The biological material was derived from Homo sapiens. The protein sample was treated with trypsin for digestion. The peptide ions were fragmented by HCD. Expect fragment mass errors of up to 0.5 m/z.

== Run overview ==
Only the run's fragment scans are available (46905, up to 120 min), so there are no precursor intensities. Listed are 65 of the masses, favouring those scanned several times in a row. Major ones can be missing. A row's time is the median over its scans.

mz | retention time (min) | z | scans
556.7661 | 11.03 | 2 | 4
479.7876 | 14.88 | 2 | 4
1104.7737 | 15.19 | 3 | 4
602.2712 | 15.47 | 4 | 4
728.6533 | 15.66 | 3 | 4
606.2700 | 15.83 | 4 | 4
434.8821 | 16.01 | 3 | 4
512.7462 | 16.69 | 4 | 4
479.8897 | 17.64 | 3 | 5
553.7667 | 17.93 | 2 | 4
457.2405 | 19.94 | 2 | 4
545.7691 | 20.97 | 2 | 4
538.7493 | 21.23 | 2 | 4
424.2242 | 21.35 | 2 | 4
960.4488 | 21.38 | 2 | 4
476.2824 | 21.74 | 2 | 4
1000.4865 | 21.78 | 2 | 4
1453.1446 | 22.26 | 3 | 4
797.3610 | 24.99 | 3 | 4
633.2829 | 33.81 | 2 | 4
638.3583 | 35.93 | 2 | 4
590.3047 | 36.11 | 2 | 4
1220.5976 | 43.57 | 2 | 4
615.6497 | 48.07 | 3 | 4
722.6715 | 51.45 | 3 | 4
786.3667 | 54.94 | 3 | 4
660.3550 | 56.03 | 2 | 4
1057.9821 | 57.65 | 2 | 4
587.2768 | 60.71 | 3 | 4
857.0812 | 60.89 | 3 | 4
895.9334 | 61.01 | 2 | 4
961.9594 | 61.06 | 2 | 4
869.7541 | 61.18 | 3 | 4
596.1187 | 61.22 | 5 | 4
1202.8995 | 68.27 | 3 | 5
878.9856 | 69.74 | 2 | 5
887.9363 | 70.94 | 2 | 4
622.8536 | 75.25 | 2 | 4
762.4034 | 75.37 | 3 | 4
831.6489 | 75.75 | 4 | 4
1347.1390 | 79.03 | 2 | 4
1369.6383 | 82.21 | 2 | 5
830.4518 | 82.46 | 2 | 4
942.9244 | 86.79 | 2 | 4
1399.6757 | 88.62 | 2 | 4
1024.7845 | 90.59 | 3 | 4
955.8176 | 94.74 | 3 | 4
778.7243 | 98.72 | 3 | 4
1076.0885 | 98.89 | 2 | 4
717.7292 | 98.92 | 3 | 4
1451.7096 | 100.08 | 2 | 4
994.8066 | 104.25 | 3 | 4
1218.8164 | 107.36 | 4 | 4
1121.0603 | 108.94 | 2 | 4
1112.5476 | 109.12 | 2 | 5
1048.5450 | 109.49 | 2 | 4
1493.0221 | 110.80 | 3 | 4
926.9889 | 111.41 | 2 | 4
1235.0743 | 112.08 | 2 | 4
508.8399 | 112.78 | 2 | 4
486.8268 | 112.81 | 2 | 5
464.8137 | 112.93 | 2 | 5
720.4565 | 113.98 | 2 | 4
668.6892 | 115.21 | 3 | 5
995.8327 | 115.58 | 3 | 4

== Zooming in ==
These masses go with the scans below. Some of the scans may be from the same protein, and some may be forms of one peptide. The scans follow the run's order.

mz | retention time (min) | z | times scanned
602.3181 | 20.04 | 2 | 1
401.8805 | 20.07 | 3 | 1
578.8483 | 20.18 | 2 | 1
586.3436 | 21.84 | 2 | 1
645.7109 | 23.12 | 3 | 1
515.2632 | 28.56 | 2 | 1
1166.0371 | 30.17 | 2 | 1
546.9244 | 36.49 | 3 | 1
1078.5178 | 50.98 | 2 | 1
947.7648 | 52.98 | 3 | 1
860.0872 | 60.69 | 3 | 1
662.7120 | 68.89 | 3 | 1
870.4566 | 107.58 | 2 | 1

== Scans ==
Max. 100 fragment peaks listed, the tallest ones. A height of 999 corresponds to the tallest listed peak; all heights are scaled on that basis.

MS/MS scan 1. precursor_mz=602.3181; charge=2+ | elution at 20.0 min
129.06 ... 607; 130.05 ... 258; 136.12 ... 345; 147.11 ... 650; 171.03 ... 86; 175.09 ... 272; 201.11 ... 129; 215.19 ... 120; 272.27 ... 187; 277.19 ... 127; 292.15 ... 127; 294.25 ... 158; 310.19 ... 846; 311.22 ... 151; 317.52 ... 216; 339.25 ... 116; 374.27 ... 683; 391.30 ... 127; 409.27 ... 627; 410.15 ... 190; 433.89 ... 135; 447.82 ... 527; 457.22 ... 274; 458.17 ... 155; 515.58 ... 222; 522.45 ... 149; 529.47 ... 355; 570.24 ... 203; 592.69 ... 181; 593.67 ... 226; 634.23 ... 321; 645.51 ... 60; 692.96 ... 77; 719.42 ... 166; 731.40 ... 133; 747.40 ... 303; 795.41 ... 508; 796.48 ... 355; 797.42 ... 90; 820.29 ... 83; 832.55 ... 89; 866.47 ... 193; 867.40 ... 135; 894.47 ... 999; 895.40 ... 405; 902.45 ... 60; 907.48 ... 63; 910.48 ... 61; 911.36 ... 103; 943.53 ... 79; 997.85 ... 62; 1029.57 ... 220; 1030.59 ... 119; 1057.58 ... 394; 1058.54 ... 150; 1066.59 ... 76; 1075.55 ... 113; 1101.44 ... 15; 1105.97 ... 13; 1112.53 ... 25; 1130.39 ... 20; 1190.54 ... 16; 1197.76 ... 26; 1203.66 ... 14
Proposed sequence: HRDPQLFYK - confident
Protein: Vacuolar protein sorting-associated protein 18 homolog (VPS18, Q9P253)
Peak annotations: 129.06 is y1-18, 136.12 is Imm-Y, 147.11 is y1, 277.19 is b2-17, 292.15 is y2-18, 294.25 is b2, 310.19 is y2, 374.27 is b6^2, 391.30 is b3-18, 409.27 is b3, 410.15 is b3+i, 447.82 is b7^2, 457.22 is y3, 529.47 is b8^2, 570.24 is y4, 634.23 is b5, 719.42 is a6, 747.40 is b6, 795.41 is y6, 866.47 is a7, 894.47 is b7, 895.40 is b7+i, 910.48 is y7, 1029.57 is a8, 1057.58 is b8, 1058.54 is b8+i, 1066.59 is y8

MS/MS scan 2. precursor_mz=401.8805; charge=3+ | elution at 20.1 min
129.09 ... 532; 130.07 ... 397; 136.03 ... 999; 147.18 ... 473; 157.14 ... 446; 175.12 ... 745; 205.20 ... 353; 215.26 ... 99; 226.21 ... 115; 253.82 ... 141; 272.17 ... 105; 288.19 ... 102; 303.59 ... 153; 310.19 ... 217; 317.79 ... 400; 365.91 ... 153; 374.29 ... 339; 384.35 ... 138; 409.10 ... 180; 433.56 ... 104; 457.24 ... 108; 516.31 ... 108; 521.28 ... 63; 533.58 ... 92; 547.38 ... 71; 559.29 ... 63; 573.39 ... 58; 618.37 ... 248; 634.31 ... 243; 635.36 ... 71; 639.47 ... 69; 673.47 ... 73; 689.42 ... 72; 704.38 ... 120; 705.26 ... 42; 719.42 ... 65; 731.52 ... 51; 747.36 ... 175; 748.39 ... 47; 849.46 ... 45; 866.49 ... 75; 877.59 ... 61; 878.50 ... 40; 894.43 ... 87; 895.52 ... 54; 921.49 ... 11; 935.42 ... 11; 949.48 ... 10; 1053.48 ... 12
Same neutral mass as scan 1, in a different charge state and at about the same time. Shared peaks include scan 1's b3, b5, b6, b6^2, b7, y1, y2 and y3.
Proposed sequence: HRDPQLFYK - confident
Protein: Vacuolar protein sorting-associated protein 18 homolog (VPS18, Q9P253)
Peak annotations: 129.09 is y1-18, 136.03 is Imm-Y, 147.18 is y1, 205.20 is b3^2, 253.82 is b4^2, 310.19 is y2, 317.79 is b5^2, 374.29 is b6^2, 409.10 is b3, 457.24 is y3, 533.58 is y8^2, 634.31 is b5, 635.36 is b5+i, 747.36 is b6, 748.39 is b6+i, 894.43 is b7, 895.52 is b7+i

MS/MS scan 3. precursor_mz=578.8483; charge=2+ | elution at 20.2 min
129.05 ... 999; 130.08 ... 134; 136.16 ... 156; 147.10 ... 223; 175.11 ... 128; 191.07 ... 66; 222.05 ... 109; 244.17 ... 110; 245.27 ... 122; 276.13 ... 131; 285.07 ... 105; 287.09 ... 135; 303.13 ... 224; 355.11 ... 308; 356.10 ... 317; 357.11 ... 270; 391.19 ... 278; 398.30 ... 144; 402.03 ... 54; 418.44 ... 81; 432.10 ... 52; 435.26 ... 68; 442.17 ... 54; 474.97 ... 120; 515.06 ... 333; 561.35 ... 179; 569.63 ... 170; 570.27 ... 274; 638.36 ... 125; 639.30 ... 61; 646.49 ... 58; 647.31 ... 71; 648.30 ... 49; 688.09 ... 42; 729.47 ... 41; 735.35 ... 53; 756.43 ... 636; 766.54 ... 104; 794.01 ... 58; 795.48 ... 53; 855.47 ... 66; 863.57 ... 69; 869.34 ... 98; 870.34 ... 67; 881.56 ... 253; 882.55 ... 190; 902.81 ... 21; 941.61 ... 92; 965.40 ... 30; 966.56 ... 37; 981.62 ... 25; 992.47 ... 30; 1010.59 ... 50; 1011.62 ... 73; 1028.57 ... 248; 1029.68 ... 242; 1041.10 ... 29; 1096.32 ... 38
Proposed sequence: KFSFKKPFK - confident
Protein: MARCKS-related protein (MARCKSL1, P49006)
Peak annotations: 129.05 is y1-18, 147.10 is y1, 276.13 is b2, 391.19 is y3, 515.06 is y8^2, 638.36 is b5, 639.30 is b5+i, 647.31 is y5, 766.54 is b6, 881.56 is y7, 992.47 is b8-18, 1011.62 is y8-17, 1028.57 is y8

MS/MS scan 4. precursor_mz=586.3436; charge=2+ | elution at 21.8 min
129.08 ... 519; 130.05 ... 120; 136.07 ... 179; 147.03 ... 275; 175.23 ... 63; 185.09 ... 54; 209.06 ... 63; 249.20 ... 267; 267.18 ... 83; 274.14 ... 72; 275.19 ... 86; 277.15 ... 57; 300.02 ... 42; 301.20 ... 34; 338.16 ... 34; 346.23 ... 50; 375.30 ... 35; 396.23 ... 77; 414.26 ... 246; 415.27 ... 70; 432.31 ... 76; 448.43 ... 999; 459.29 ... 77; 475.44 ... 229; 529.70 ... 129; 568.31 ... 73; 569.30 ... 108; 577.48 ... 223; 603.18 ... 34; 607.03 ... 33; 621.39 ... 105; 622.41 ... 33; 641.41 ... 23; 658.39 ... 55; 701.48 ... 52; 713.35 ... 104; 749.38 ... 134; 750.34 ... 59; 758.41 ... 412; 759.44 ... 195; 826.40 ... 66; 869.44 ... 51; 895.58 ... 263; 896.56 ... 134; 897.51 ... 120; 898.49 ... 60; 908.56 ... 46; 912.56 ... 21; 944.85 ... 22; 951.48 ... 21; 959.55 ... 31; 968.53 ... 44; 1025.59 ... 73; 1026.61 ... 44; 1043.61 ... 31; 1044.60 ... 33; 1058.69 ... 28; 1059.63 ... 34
Proposed sequence: LYHGLELAKK - confident
Protein: Cell division control protein 45 homolog (CDC45, O75419)
Peak annotations: 129.08 is y1-18, 136.07 is Imm-Y, 147.03 is y1, 249.20 is a2, 275.19 is y2, 277.15 is b2, 346.23 is y3, 396.23 is b3-18, 414.26 is b3, 415.27 is b3+i, 448.43 is y8^2, 459.29 is y4, 529.70 is y9^2, 577.48 is precursor-18^2, 701.48 is y6, 713.35 is b6, 758.41 is y7, 759.44 is y7+i, 826.40 is b7, 869.44 is a8, 895.58 is y8, 896.56 is y8+i, 897.51 is b8, 898.49 is b8+i, 1025.59 is b9, 1026.61 is b9+i, 1058.69 is y9

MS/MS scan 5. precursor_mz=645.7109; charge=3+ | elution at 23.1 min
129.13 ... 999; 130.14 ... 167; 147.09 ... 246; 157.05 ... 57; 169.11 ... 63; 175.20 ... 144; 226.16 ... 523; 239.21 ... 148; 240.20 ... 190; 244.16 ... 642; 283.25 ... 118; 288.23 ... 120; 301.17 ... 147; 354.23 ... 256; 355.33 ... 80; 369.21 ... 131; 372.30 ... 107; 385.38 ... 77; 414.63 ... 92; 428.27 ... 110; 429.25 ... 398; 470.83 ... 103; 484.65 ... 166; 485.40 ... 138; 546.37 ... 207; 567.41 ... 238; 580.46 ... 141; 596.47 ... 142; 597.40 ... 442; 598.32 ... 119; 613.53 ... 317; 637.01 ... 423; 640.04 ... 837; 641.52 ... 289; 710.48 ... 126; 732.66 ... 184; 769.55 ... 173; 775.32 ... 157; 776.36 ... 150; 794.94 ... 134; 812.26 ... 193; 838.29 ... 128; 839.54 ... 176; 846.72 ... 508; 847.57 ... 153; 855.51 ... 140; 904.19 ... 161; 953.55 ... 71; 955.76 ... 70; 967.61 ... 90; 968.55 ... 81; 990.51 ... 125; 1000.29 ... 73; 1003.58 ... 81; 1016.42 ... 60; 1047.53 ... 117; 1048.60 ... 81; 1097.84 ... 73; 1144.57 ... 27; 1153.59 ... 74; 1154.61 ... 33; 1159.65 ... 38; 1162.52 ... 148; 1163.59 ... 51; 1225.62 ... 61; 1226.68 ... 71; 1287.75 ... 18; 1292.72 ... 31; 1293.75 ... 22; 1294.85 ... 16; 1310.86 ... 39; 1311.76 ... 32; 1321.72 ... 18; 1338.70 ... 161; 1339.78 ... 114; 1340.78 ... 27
Proposed sequence: RPNFKPDIQEIPKKPK - confident
Protein: Wings apart-like protein homolog (WAPL, Q7Z5K2)
Peak annotations: 129.13 is a1 or y1-18, 147.09 is y1, 226.16 is a2 or y2-18, 244.16 is y2, 354.23 is y3-18, 355.33 is y3-18+i, 372.30 is y3, 428.27 is b7^2, 484.65 is b8^2 or y8^2, 580.46 is y5-17, 597.40 is y5, 613.53 is b10^2, 640.04 is precursor-18^3, 710.48 is y6, 839.54 is y7, 846.72 is b14^2, 855.51 is b7, 967.61 is y8, 1225.62 is b10, 1292.72 is y11, 1293.75 is y11+i, 1321.72 is b11-17, 1338.70 is b11, 1339.78 is b11+i

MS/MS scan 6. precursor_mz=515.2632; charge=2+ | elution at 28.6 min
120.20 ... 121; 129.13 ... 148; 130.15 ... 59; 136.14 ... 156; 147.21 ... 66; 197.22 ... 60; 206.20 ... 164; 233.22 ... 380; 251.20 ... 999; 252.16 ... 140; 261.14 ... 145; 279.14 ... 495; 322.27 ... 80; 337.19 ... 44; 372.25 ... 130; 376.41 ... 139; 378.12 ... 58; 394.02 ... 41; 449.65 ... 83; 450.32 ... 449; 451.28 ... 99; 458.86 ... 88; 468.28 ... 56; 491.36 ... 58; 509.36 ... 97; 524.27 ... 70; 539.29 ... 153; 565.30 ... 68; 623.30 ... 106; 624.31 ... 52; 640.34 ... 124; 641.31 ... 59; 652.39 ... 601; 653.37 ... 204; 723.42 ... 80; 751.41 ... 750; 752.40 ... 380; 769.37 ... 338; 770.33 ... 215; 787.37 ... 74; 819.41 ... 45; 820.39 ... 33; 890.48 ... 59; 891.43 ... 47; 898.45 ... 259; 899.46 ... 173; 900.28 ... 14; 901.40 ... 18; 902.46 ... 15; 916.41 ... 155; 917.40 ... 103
Proposed sequence: MFVSDFRK - confident
Protein: Cell division control protein 45 homolog (CDC45, O75419)
Peak annotations: 120.20 is Imm-F, 129.13 is y1-18, 147.21 is y1, 251.20 is a2, 261.14 is b2-18, 279.14 is b2, 376.41 is y6^2, 378.12 is b3, 450.32 is y3, 451.28 is y3+i, 565.30 is y4, 652.39 is y5, 653.37 is y5+i, 751.41 is y6, 752.40 is y6+i, 898.45 is y7, 899.46 is y7+i

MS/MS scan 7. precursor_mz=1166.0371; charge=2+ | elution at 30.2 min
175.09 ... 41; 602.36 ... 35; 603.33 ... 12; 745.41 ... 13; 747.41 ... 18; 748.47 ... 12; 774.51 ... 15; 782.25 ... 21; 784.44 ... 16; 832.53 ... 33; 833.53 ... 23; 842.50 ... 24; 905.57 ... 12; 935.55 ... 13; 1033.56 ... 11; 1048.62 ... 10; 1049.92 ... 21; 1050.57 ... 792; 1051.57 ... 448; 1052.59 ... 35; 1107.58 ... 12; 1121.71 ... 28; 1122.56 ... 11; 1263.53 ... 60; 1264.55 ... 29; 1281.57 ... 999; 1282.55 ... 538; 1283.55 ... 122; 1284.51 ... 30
Proposed sequence: MENGAVYSPTTEEDPGPARGPR - tentative
Protein: CKLF-like MARVEL transmembrane domain-containing protein 6 (CMTM6, Q9NX76), if the peptide is right
Peak annotations: 175.09 is y1, 602.36 is b6, 603.33 is b6+i, 747.41 is b7-18, 1050.57 is b10, 1281.57 is y12, 1282.55 is y12+i

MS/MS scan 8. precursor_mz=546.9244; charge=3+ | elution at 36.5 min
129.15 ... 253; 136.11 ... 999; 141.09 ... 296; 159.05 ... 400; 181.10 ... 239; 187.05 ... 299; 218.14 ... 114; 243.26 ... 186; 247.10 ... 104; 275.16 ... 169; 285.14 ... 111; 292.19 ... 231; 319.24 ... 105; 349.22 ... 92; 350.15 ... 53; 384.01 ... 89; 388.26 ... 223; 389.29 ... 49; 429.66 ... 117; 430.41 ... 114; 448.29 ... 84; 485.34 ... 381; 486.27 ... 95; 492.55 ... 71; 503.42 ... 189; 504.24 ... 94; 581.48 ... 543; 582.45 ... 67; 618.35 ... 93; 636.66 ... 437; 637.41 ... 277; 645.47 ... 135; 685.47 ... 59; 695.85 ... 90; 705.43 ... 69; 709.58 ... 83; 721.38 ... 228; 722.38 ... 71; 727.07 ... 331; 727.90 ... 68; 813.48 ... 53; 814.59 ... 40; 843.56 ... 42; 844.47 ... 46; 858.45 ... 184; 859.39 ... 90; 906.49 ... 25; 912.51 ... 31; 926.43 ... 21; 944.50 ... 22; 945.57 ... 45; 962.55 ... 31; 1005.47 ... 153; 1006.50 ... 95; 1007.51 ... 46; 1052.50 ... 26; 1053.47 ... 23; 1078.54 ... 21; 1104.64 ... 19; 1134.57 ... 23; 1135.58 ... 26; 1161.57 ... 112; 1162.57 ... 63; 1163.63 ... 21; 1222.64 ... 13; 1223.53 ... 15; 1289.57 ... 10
Proposed sequence: GEYQGVFHCAVETAK - fairly confident
Protein: Mitochondrial dicarboxylate carrier (SLC25A10, Q9UBX3)
Peak annotations: 129.15 is y1-18, 136.11 is Imm-Y, 159.05 is a2, 187.05 is b2, 218.14 is y2, 319.24 is y3, 350.15 is b3, 429.66 is y8^2, 448.29 is y4, 485.34 is y13^3, 503.42 is y9^2, 581.48 is y11^2, 618.35 is y6, 645.47 is y12^2, 721.38 is y7, 722.38 is y7+i, 727.07 is y13^2, 858.45 is y8, 859.39 is y8+i, 1005.47 is y9, 1006.50 is y9+i, 1104.64 is y10, 1161.57 is y11, 1162.57 is y11+i, 1289.57 is y12

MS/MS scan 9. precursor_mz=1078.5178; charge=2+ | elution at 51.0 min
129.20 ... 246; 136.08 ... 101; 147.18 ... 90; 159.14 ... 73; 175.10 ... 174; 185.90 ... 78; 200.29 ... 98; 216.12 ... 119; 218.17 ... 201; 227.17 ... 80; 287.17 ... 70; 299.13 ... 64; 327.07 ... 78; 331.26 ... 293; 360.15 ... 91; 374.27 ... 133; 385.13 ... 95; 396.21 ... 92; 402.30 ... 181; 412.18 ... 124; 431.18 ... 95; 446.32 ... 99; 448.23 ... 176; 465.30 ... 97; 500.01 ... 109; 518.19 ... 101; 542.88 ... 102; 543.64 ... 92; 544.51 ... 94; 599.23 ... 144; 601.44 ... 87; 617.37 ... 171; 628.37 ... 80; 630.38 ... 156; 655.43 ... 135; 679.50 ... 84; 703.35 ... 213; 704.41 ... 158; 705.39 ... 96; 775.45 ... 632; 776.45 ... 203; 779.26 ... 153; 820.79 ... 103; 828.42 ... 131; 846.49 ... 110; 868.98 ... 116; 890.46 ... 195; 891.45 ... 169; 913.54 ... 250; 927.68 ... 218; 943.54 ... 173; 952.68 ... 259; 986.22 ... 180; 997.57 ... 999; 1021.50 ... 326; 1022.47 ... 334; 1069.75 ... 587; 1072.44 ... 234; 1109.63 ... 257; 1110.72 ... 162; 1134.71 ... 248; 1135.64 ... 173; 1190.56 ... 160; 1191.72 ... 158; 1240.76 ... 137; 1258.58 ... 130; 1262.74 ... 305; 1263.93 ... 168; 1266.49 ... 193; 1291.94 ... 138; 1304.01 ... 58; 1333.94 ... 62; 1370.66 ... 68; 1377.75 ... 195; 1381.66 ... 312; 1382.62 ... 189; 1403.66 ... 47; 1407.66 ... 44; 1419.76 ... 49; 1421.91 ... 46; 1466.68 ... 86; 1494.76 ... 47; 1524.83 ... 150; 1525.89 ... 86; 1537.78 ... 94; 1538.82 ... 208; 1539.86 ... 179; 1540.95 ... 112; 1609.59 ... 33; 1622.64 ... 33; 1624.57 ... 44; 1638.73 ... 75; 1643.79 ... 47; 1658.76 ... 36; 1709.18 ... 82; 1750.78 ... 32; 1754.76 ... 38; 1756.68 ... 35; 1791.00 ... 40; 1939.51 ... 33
Proposed sequence: SSQGASNFDKLMDGTSQALAK - confident
Protein: Wings apart-like protein homolog (WAPL, Q7Z5K2)
Peak annotations: 129.20 is y1-18, 147.18 is y1, 175.10 is b2, 218.17 is y2, 331.26 is y3, 360.15 is b4, 402.30 is y4, 431.18 is b5, 518.19 is b6, 617.37 is y6, 775.45 is y8, 776.45 is y8+i, 779.26 is b8, 890.46 is y9, 913.54 is b18^2, 927.68 is y18^2, 1021.50 is y10, 1022.47 is b10, 1069.75 is precursor-18^2, 1134.71 is y11, 1262.74 is y12, 1263.93 is y12+i, 1266.49 is b12, 1377.75 is y13, 1381.66 is b13, 1382.62 is b13+i, 1524.83 is y14, 1525.89 is y14+i, 1609.59 is b16-17, 1638.73 is y15, 1754.76 is b17

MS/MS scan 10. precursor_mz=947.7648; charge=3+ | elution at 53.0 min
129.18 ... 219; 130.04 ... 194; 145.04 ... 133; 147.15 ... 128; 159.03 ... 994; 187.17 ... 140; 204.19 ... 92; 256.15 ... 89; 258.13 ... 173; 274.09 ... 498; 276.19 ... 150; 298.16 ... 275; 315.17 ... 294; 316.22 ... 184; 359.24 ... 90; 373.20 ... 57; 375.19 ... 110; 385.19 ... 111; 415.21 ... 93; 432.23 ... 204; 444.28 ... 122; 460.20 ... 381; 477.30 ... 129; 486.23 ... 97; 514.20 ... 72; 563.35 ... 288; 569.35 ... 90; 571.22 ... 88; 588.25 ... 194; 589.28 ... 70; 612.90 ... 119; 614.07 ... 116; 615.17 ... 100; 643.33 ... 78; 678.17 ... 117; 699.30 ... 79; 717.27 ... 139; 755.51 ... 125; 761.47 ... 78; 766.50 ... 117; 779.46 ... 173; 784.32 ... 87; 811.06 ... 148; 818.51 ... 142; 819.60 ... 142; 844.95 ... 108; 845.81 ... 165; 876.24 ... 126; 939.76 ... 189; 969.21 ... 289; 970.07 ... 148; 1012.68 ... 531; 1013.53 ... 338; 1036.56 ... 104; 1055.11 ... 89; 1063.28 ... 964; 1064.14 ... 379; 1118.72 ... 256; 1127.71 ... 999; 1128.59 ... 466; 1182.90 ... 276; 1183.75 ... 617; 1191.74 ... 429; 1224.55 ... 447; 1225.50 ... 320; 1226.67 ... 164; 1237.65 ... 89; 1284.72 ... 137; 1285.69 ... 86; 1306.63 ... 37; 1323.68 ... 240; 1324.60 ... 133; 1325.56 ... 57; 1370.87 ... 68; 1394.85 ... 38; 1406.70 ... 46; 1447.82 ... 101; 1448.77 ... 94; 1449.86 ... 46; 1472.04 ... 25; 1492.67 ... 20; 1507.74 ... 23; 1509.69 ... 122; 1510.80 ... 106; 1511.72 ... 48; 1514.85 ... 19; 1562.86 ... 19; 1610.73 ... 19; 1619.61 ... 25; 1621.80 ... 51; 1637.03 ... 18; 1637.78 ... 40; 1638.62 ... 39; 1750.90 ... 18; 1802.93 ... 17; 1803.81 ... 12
Proposed sequence: SGEWQETSGEIQWVSTEKTDGTEEK - confident
Protein: Wings apart-like protein homolog (WAPL, Q7Z5K2)
Peak annotations: 129.18 is y1-18, 145.04 is b2, 147.15 is y1, 159.03 is Imm-W, 256.15 is b3-18, 258.13 is y2-18, 274.09 is b3, 276.19 is y2, 432.23 is a4, 460.20 is b4, 563.35 is y5, 569.35 is y10^2, 571.22 is b5-17, 588.25 is b5, 589.28 is b5+i, 612.90 is y11^2, 678.17 is y6, 699.30 is b6-18, 717.27 is b6, 755.51 is y13^2, 761.47 is y7-18, 779.46 is y7, 876.24 is y15^2, 969.21 is y17^2, 1012.68 is y18^2, 1036.56 is y9, 1063.28 is y19^2, 1118.72 is y20-18^2, 1127.71 is y20^2, 1191.74 is y21^2, 1224.55 is y11, 1225.50 is y11+i, 1284.72 is y22^2, 1306.63 is y12-17, 1323.68 is y12, 1324.60 is y12+i, 1492.67 is y13-17, 1509.69 is y13, 1510.80 is y13+i, 1637.78 is y14, 1638.62 is y14+i, 1750.90 is y15

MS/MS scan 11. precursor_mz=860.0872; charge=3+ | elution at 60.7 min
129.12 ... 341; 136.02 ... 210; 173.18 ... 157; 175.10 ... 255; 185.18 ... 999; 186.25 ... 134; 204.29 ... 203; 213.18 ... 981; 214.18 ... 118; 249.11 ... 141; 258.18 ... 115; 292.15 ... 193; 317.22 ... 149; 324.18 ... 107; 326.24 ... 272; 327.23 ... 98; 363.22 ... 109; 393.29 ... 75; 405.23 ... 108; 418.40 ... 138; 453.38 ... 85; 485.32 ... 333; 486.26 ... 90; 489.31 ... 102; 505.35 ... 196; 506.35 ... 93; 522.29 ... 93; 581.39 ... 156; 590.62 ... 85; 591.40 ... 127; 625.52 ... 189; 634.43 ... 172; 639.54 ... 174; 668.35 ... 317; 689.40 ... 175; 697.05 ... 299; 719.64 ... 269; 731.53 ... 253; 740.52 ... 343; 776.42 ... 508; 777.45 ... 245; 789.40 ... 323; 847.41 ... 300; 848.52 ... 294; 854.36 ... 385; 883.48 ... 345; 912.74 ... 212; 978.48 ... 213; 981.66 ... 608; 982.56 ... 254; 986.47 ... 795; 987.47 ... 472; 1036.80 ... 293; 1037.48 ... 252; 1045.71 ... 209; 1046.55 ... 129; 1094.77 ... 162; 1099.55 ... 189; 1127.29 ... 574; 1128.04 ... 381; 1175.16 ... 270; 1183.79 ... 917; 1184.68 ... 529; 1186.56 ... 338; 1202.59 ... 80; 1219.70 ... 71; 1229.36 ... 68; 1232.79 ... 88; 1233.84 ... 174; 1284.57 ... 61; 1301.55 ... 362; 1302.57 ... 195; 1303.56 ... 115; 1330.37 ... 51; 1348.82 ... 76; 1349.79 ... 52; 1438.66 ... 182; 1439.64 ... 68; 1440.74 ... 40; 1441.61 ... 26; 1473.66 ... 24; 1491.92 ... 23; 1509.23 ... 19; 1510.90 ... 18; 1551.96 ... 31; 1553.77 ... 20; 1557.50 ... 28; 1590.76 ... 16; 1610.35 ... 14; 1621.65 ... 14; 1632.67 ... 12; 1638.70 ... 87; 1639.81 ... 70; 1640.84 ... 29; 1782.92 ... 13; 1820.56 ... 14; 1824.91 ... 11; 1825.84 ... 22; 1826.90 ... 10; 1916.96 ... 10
Proposed sequence: LVLYQHWSLHDSLCNTSYTAAR - fairly confident
Protein: Cell division control protein 45 homolog (CDC45, O75419)
Peak annotations: 136.02 is Imm-Y, 175.10 is y1, 185.18 is a2, 213.18 is b2, 317.22 is y3, 326.24 is b3, 418.40 is y4, 489.31 is b4, 581.39 is y5, 639.54 is b10^2, 668.35 is y6, 697.05 is b11^2, 719.64 is y13^2, 731.53 is b12-18^2, 740.52 is b12^2, 776.42 is y14^2, 789.40 is y20^3, 854.36 is precursor-18^3, 883.48 is y8, 912.74 is y16^2, 981.66 is y17^2, 986.47 is y9, 987.47 is y9+i, 1045.71 is y18^2, 1099.55 is y10, 1127.29 is y19^2, 1183.79 is y20^2, 1186.56 is y11, 1202.59 is b21^2, 1284.57 is y12-17, 1301.55 is y12, 1302.57 is y12+i, 1438.66 is y13, 1439.64 is y13+i, 1638.70 is y15, 1639.81 is y15+i, 1824.91 is y16

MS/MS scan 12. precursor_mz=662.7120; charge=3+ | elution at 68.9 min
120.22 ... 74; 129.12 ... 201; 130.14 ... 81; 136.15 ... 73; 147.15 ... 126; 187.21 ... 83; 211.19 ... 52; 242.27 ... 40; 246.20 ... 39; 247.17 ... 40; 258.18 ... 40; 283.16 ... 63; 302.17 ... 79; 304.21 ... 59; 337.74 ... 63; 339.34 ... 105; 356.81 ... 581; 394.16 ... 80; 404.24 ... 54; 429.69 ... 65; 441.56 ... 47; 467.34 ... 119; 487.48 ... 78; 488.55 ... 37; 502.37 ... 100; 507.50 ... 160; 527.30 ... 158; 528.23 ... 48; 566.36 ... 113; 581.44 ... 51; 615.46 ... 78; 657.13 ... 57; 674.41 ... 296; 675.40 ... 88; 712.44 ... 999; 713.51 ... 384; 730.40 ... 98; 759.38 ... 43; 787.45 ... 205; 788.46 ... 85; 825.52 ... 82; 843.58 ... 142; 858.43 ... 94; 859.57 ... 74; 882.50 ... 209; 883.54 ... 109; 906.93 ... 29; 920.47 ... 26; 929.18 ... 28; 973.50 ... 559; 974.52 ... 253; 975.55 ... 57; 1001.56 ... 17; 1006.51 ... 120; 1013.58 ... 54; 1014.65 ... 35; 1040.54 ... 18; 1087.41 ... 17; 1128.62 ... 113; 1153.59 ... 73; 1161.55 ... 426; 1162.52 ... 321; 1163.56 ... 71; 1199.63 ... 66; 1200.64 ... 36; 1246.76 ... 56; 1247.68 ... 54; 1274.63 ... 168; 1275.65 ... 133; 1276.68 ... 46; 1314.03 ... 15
Proposed sequence: RLQEFLADMGLPLKQVK - confident
Protein: Cell division control protein 45 homolog (CDC45, O75419)
Peak annotations: 120.22 is Imm-F, 129.12 is a1 or y1-18, 147.15 is y1, 242.27 is a2, 246.20 is y2, 337.74 is b5^2, 356.81 is y6^2, 394.16 is b6^2, 429.69 is b7^2, 502.37 is y4, 507.50 is y9^2, 527.30 is b4, 528.23 is b4+i, 581.44 is b10^2, 615.46 is y5, 674.41 is b5, 675.40 is b5+i, 712.44 is y6, 713.51 is y6+i, 730.40 is y13^2, 787.45 is b6, 788.46 is b6+i, 825.52 is y7, 858.43 is b7, 882.50 is y8, 883.54 is y8+i, 920.47 is b16^2, 973.50 is b8, 974.52 is b8+i, 1013.58 is y9, 1014.65 is y9+i, 1128.62 is y10, 1161.55 is b10, 1162.52 is b10+i, 1199.63 is y11, 1200.64 is y11+i, 1274.63 is b11, 1275.65 is b11+i

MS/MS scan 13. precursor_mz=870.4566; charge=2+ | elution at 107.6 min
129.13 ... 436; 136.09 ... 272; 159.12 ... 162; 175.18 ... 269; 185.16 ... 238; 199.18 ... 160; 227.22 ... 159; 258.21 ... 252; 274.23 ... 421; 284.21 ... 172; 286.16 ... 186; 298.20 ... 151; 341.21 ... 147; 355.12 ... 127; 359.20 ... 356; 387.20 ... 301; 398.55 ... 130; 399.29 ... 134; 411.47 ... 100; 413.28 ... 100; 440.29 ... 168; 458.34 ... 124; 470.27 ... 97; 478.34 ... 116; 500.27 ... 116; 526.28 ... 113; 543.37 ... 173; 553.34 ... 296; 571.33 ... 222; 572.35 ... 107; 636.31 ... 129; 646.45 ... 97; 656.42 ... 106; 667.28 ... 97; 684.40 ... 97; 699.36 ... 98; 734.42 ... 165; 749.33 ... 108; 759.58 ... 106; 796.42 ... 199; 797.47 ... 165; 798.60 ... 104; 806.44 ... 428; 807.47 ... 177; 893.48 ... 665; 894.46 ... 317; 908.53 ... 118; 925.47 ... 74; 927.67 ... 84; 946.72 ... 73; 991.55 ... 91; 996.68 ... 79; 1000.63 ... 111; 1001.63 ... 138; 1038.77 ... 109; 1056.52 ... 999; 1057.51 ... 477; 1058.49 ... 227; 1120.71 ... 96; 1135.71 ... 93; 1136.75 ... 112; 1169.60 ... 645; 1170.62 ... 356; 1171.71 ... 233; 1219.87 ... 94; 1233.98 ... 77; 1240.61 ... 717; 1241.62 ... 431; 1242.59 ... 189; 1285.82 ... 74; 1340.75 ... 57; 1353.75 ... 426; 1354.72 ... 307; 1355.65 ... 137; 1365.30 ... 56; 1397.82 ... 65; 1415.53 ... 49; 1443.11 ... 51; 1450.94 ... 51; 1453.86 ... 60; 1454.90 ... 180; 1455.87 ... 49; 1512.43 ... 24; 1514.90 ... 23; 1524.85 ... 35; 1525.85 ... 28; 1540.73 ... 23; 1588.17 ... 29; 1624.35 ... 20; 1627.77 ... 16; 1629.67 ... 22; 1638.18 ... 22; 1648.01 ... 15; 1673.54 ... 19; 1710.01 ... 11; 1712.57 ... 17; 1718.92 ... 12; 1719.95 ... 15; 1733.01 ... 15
Proposed sequence: TDGILALYSGLSASLCR - fairly confident
Protein: Mitochondrial dicarboxylate carrier (SLC25A10, Q9UBX3)
Peak annotations: 136.09 is Imm-Y, 175.18 is y1, 199.18 is b2-18, 274.23 is b3, 359.20 is a4, 387.20 is b4, 478.34 is y4, 500.27 is b5, 543.37 is a6, 553.34 is b6-18, 571.33 is b6, 572.35 is b6+i, 636.31 is y6, 656.42 is a7, 684.40 is b7, 749.33 is y7, 806.44 is y8, 807.47 is y8+i, 893.48 is y9, 894.46 is y9+i, 991.55 is b10, 1056.52 is y10, 1057.51 is y10+i, 1169.60 is y11, 1170.62 is y11+i, 1240.61 is y12, 1241.62 is y12+i, 1353.75 is y13, 1354.72 is y13+i

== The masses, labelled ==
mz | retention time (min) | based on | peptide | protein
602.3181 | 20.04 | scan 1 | HRDPQLFYK | VPS18
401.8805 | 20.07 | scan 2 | HRDPQLFYK | VPS18
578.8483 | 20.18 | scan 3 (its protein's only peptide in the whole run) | KFSFKKPFK | MARCKSL1 (rests on one peptide)
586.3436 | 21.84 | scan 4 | LYHGLELAKK | CDC45
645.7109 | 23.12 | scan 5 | RPNFKPDIQEIPKKPK | WAPL
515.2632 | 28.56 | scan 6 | MFVSDFRK | CDC45
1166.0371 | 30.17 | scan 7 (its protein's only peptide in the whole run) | MENGAVYSPTTEEDPGPARGPR (uncertain) | CMTM6, if the peptide is right (rests on one peptide)
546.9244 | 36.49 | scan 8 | GEYQGVFHCAVETAK | SLC25A10
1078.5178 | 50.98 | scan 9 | SSQGASNFDKLMDGTSQALAK | WAPL
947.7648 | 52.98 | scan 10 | SGEWQETSGEIQWVSTEKTDGTEEK | WAPL
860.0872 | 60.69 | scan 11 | LVLYQHWSLHDSLCNTSYTAAR | CDC45
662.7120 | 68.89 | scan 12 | RLQEFLADMGLPLKQVK | CDC45
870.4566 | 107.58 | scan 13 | TDGILALYSGLSASLCR | SLC25A10

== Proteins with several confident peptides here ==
- Scans 4, 6, 11 and 12: 4 peptides of Cell division control protein 45 homolog (CDC45, O75419). These scans cover residues 1-8, 278-299, 310-326 and 412-421 of its 566 residues.
- Scans 5, 9 and 10: 3 peptides of Wings apart-like protein homolog (WAPL, Q7Z5K2). These scans cover residues 48-63, 304-324 and 1069-1093 of its 1190 residues.
- Scans 8 and 13: 2 peptides of Mitochondrial dicarboxylate carrier (SLC25A10, Q9UBX3). These scans cover residues 54-70 and 232-246 of its 287 residues.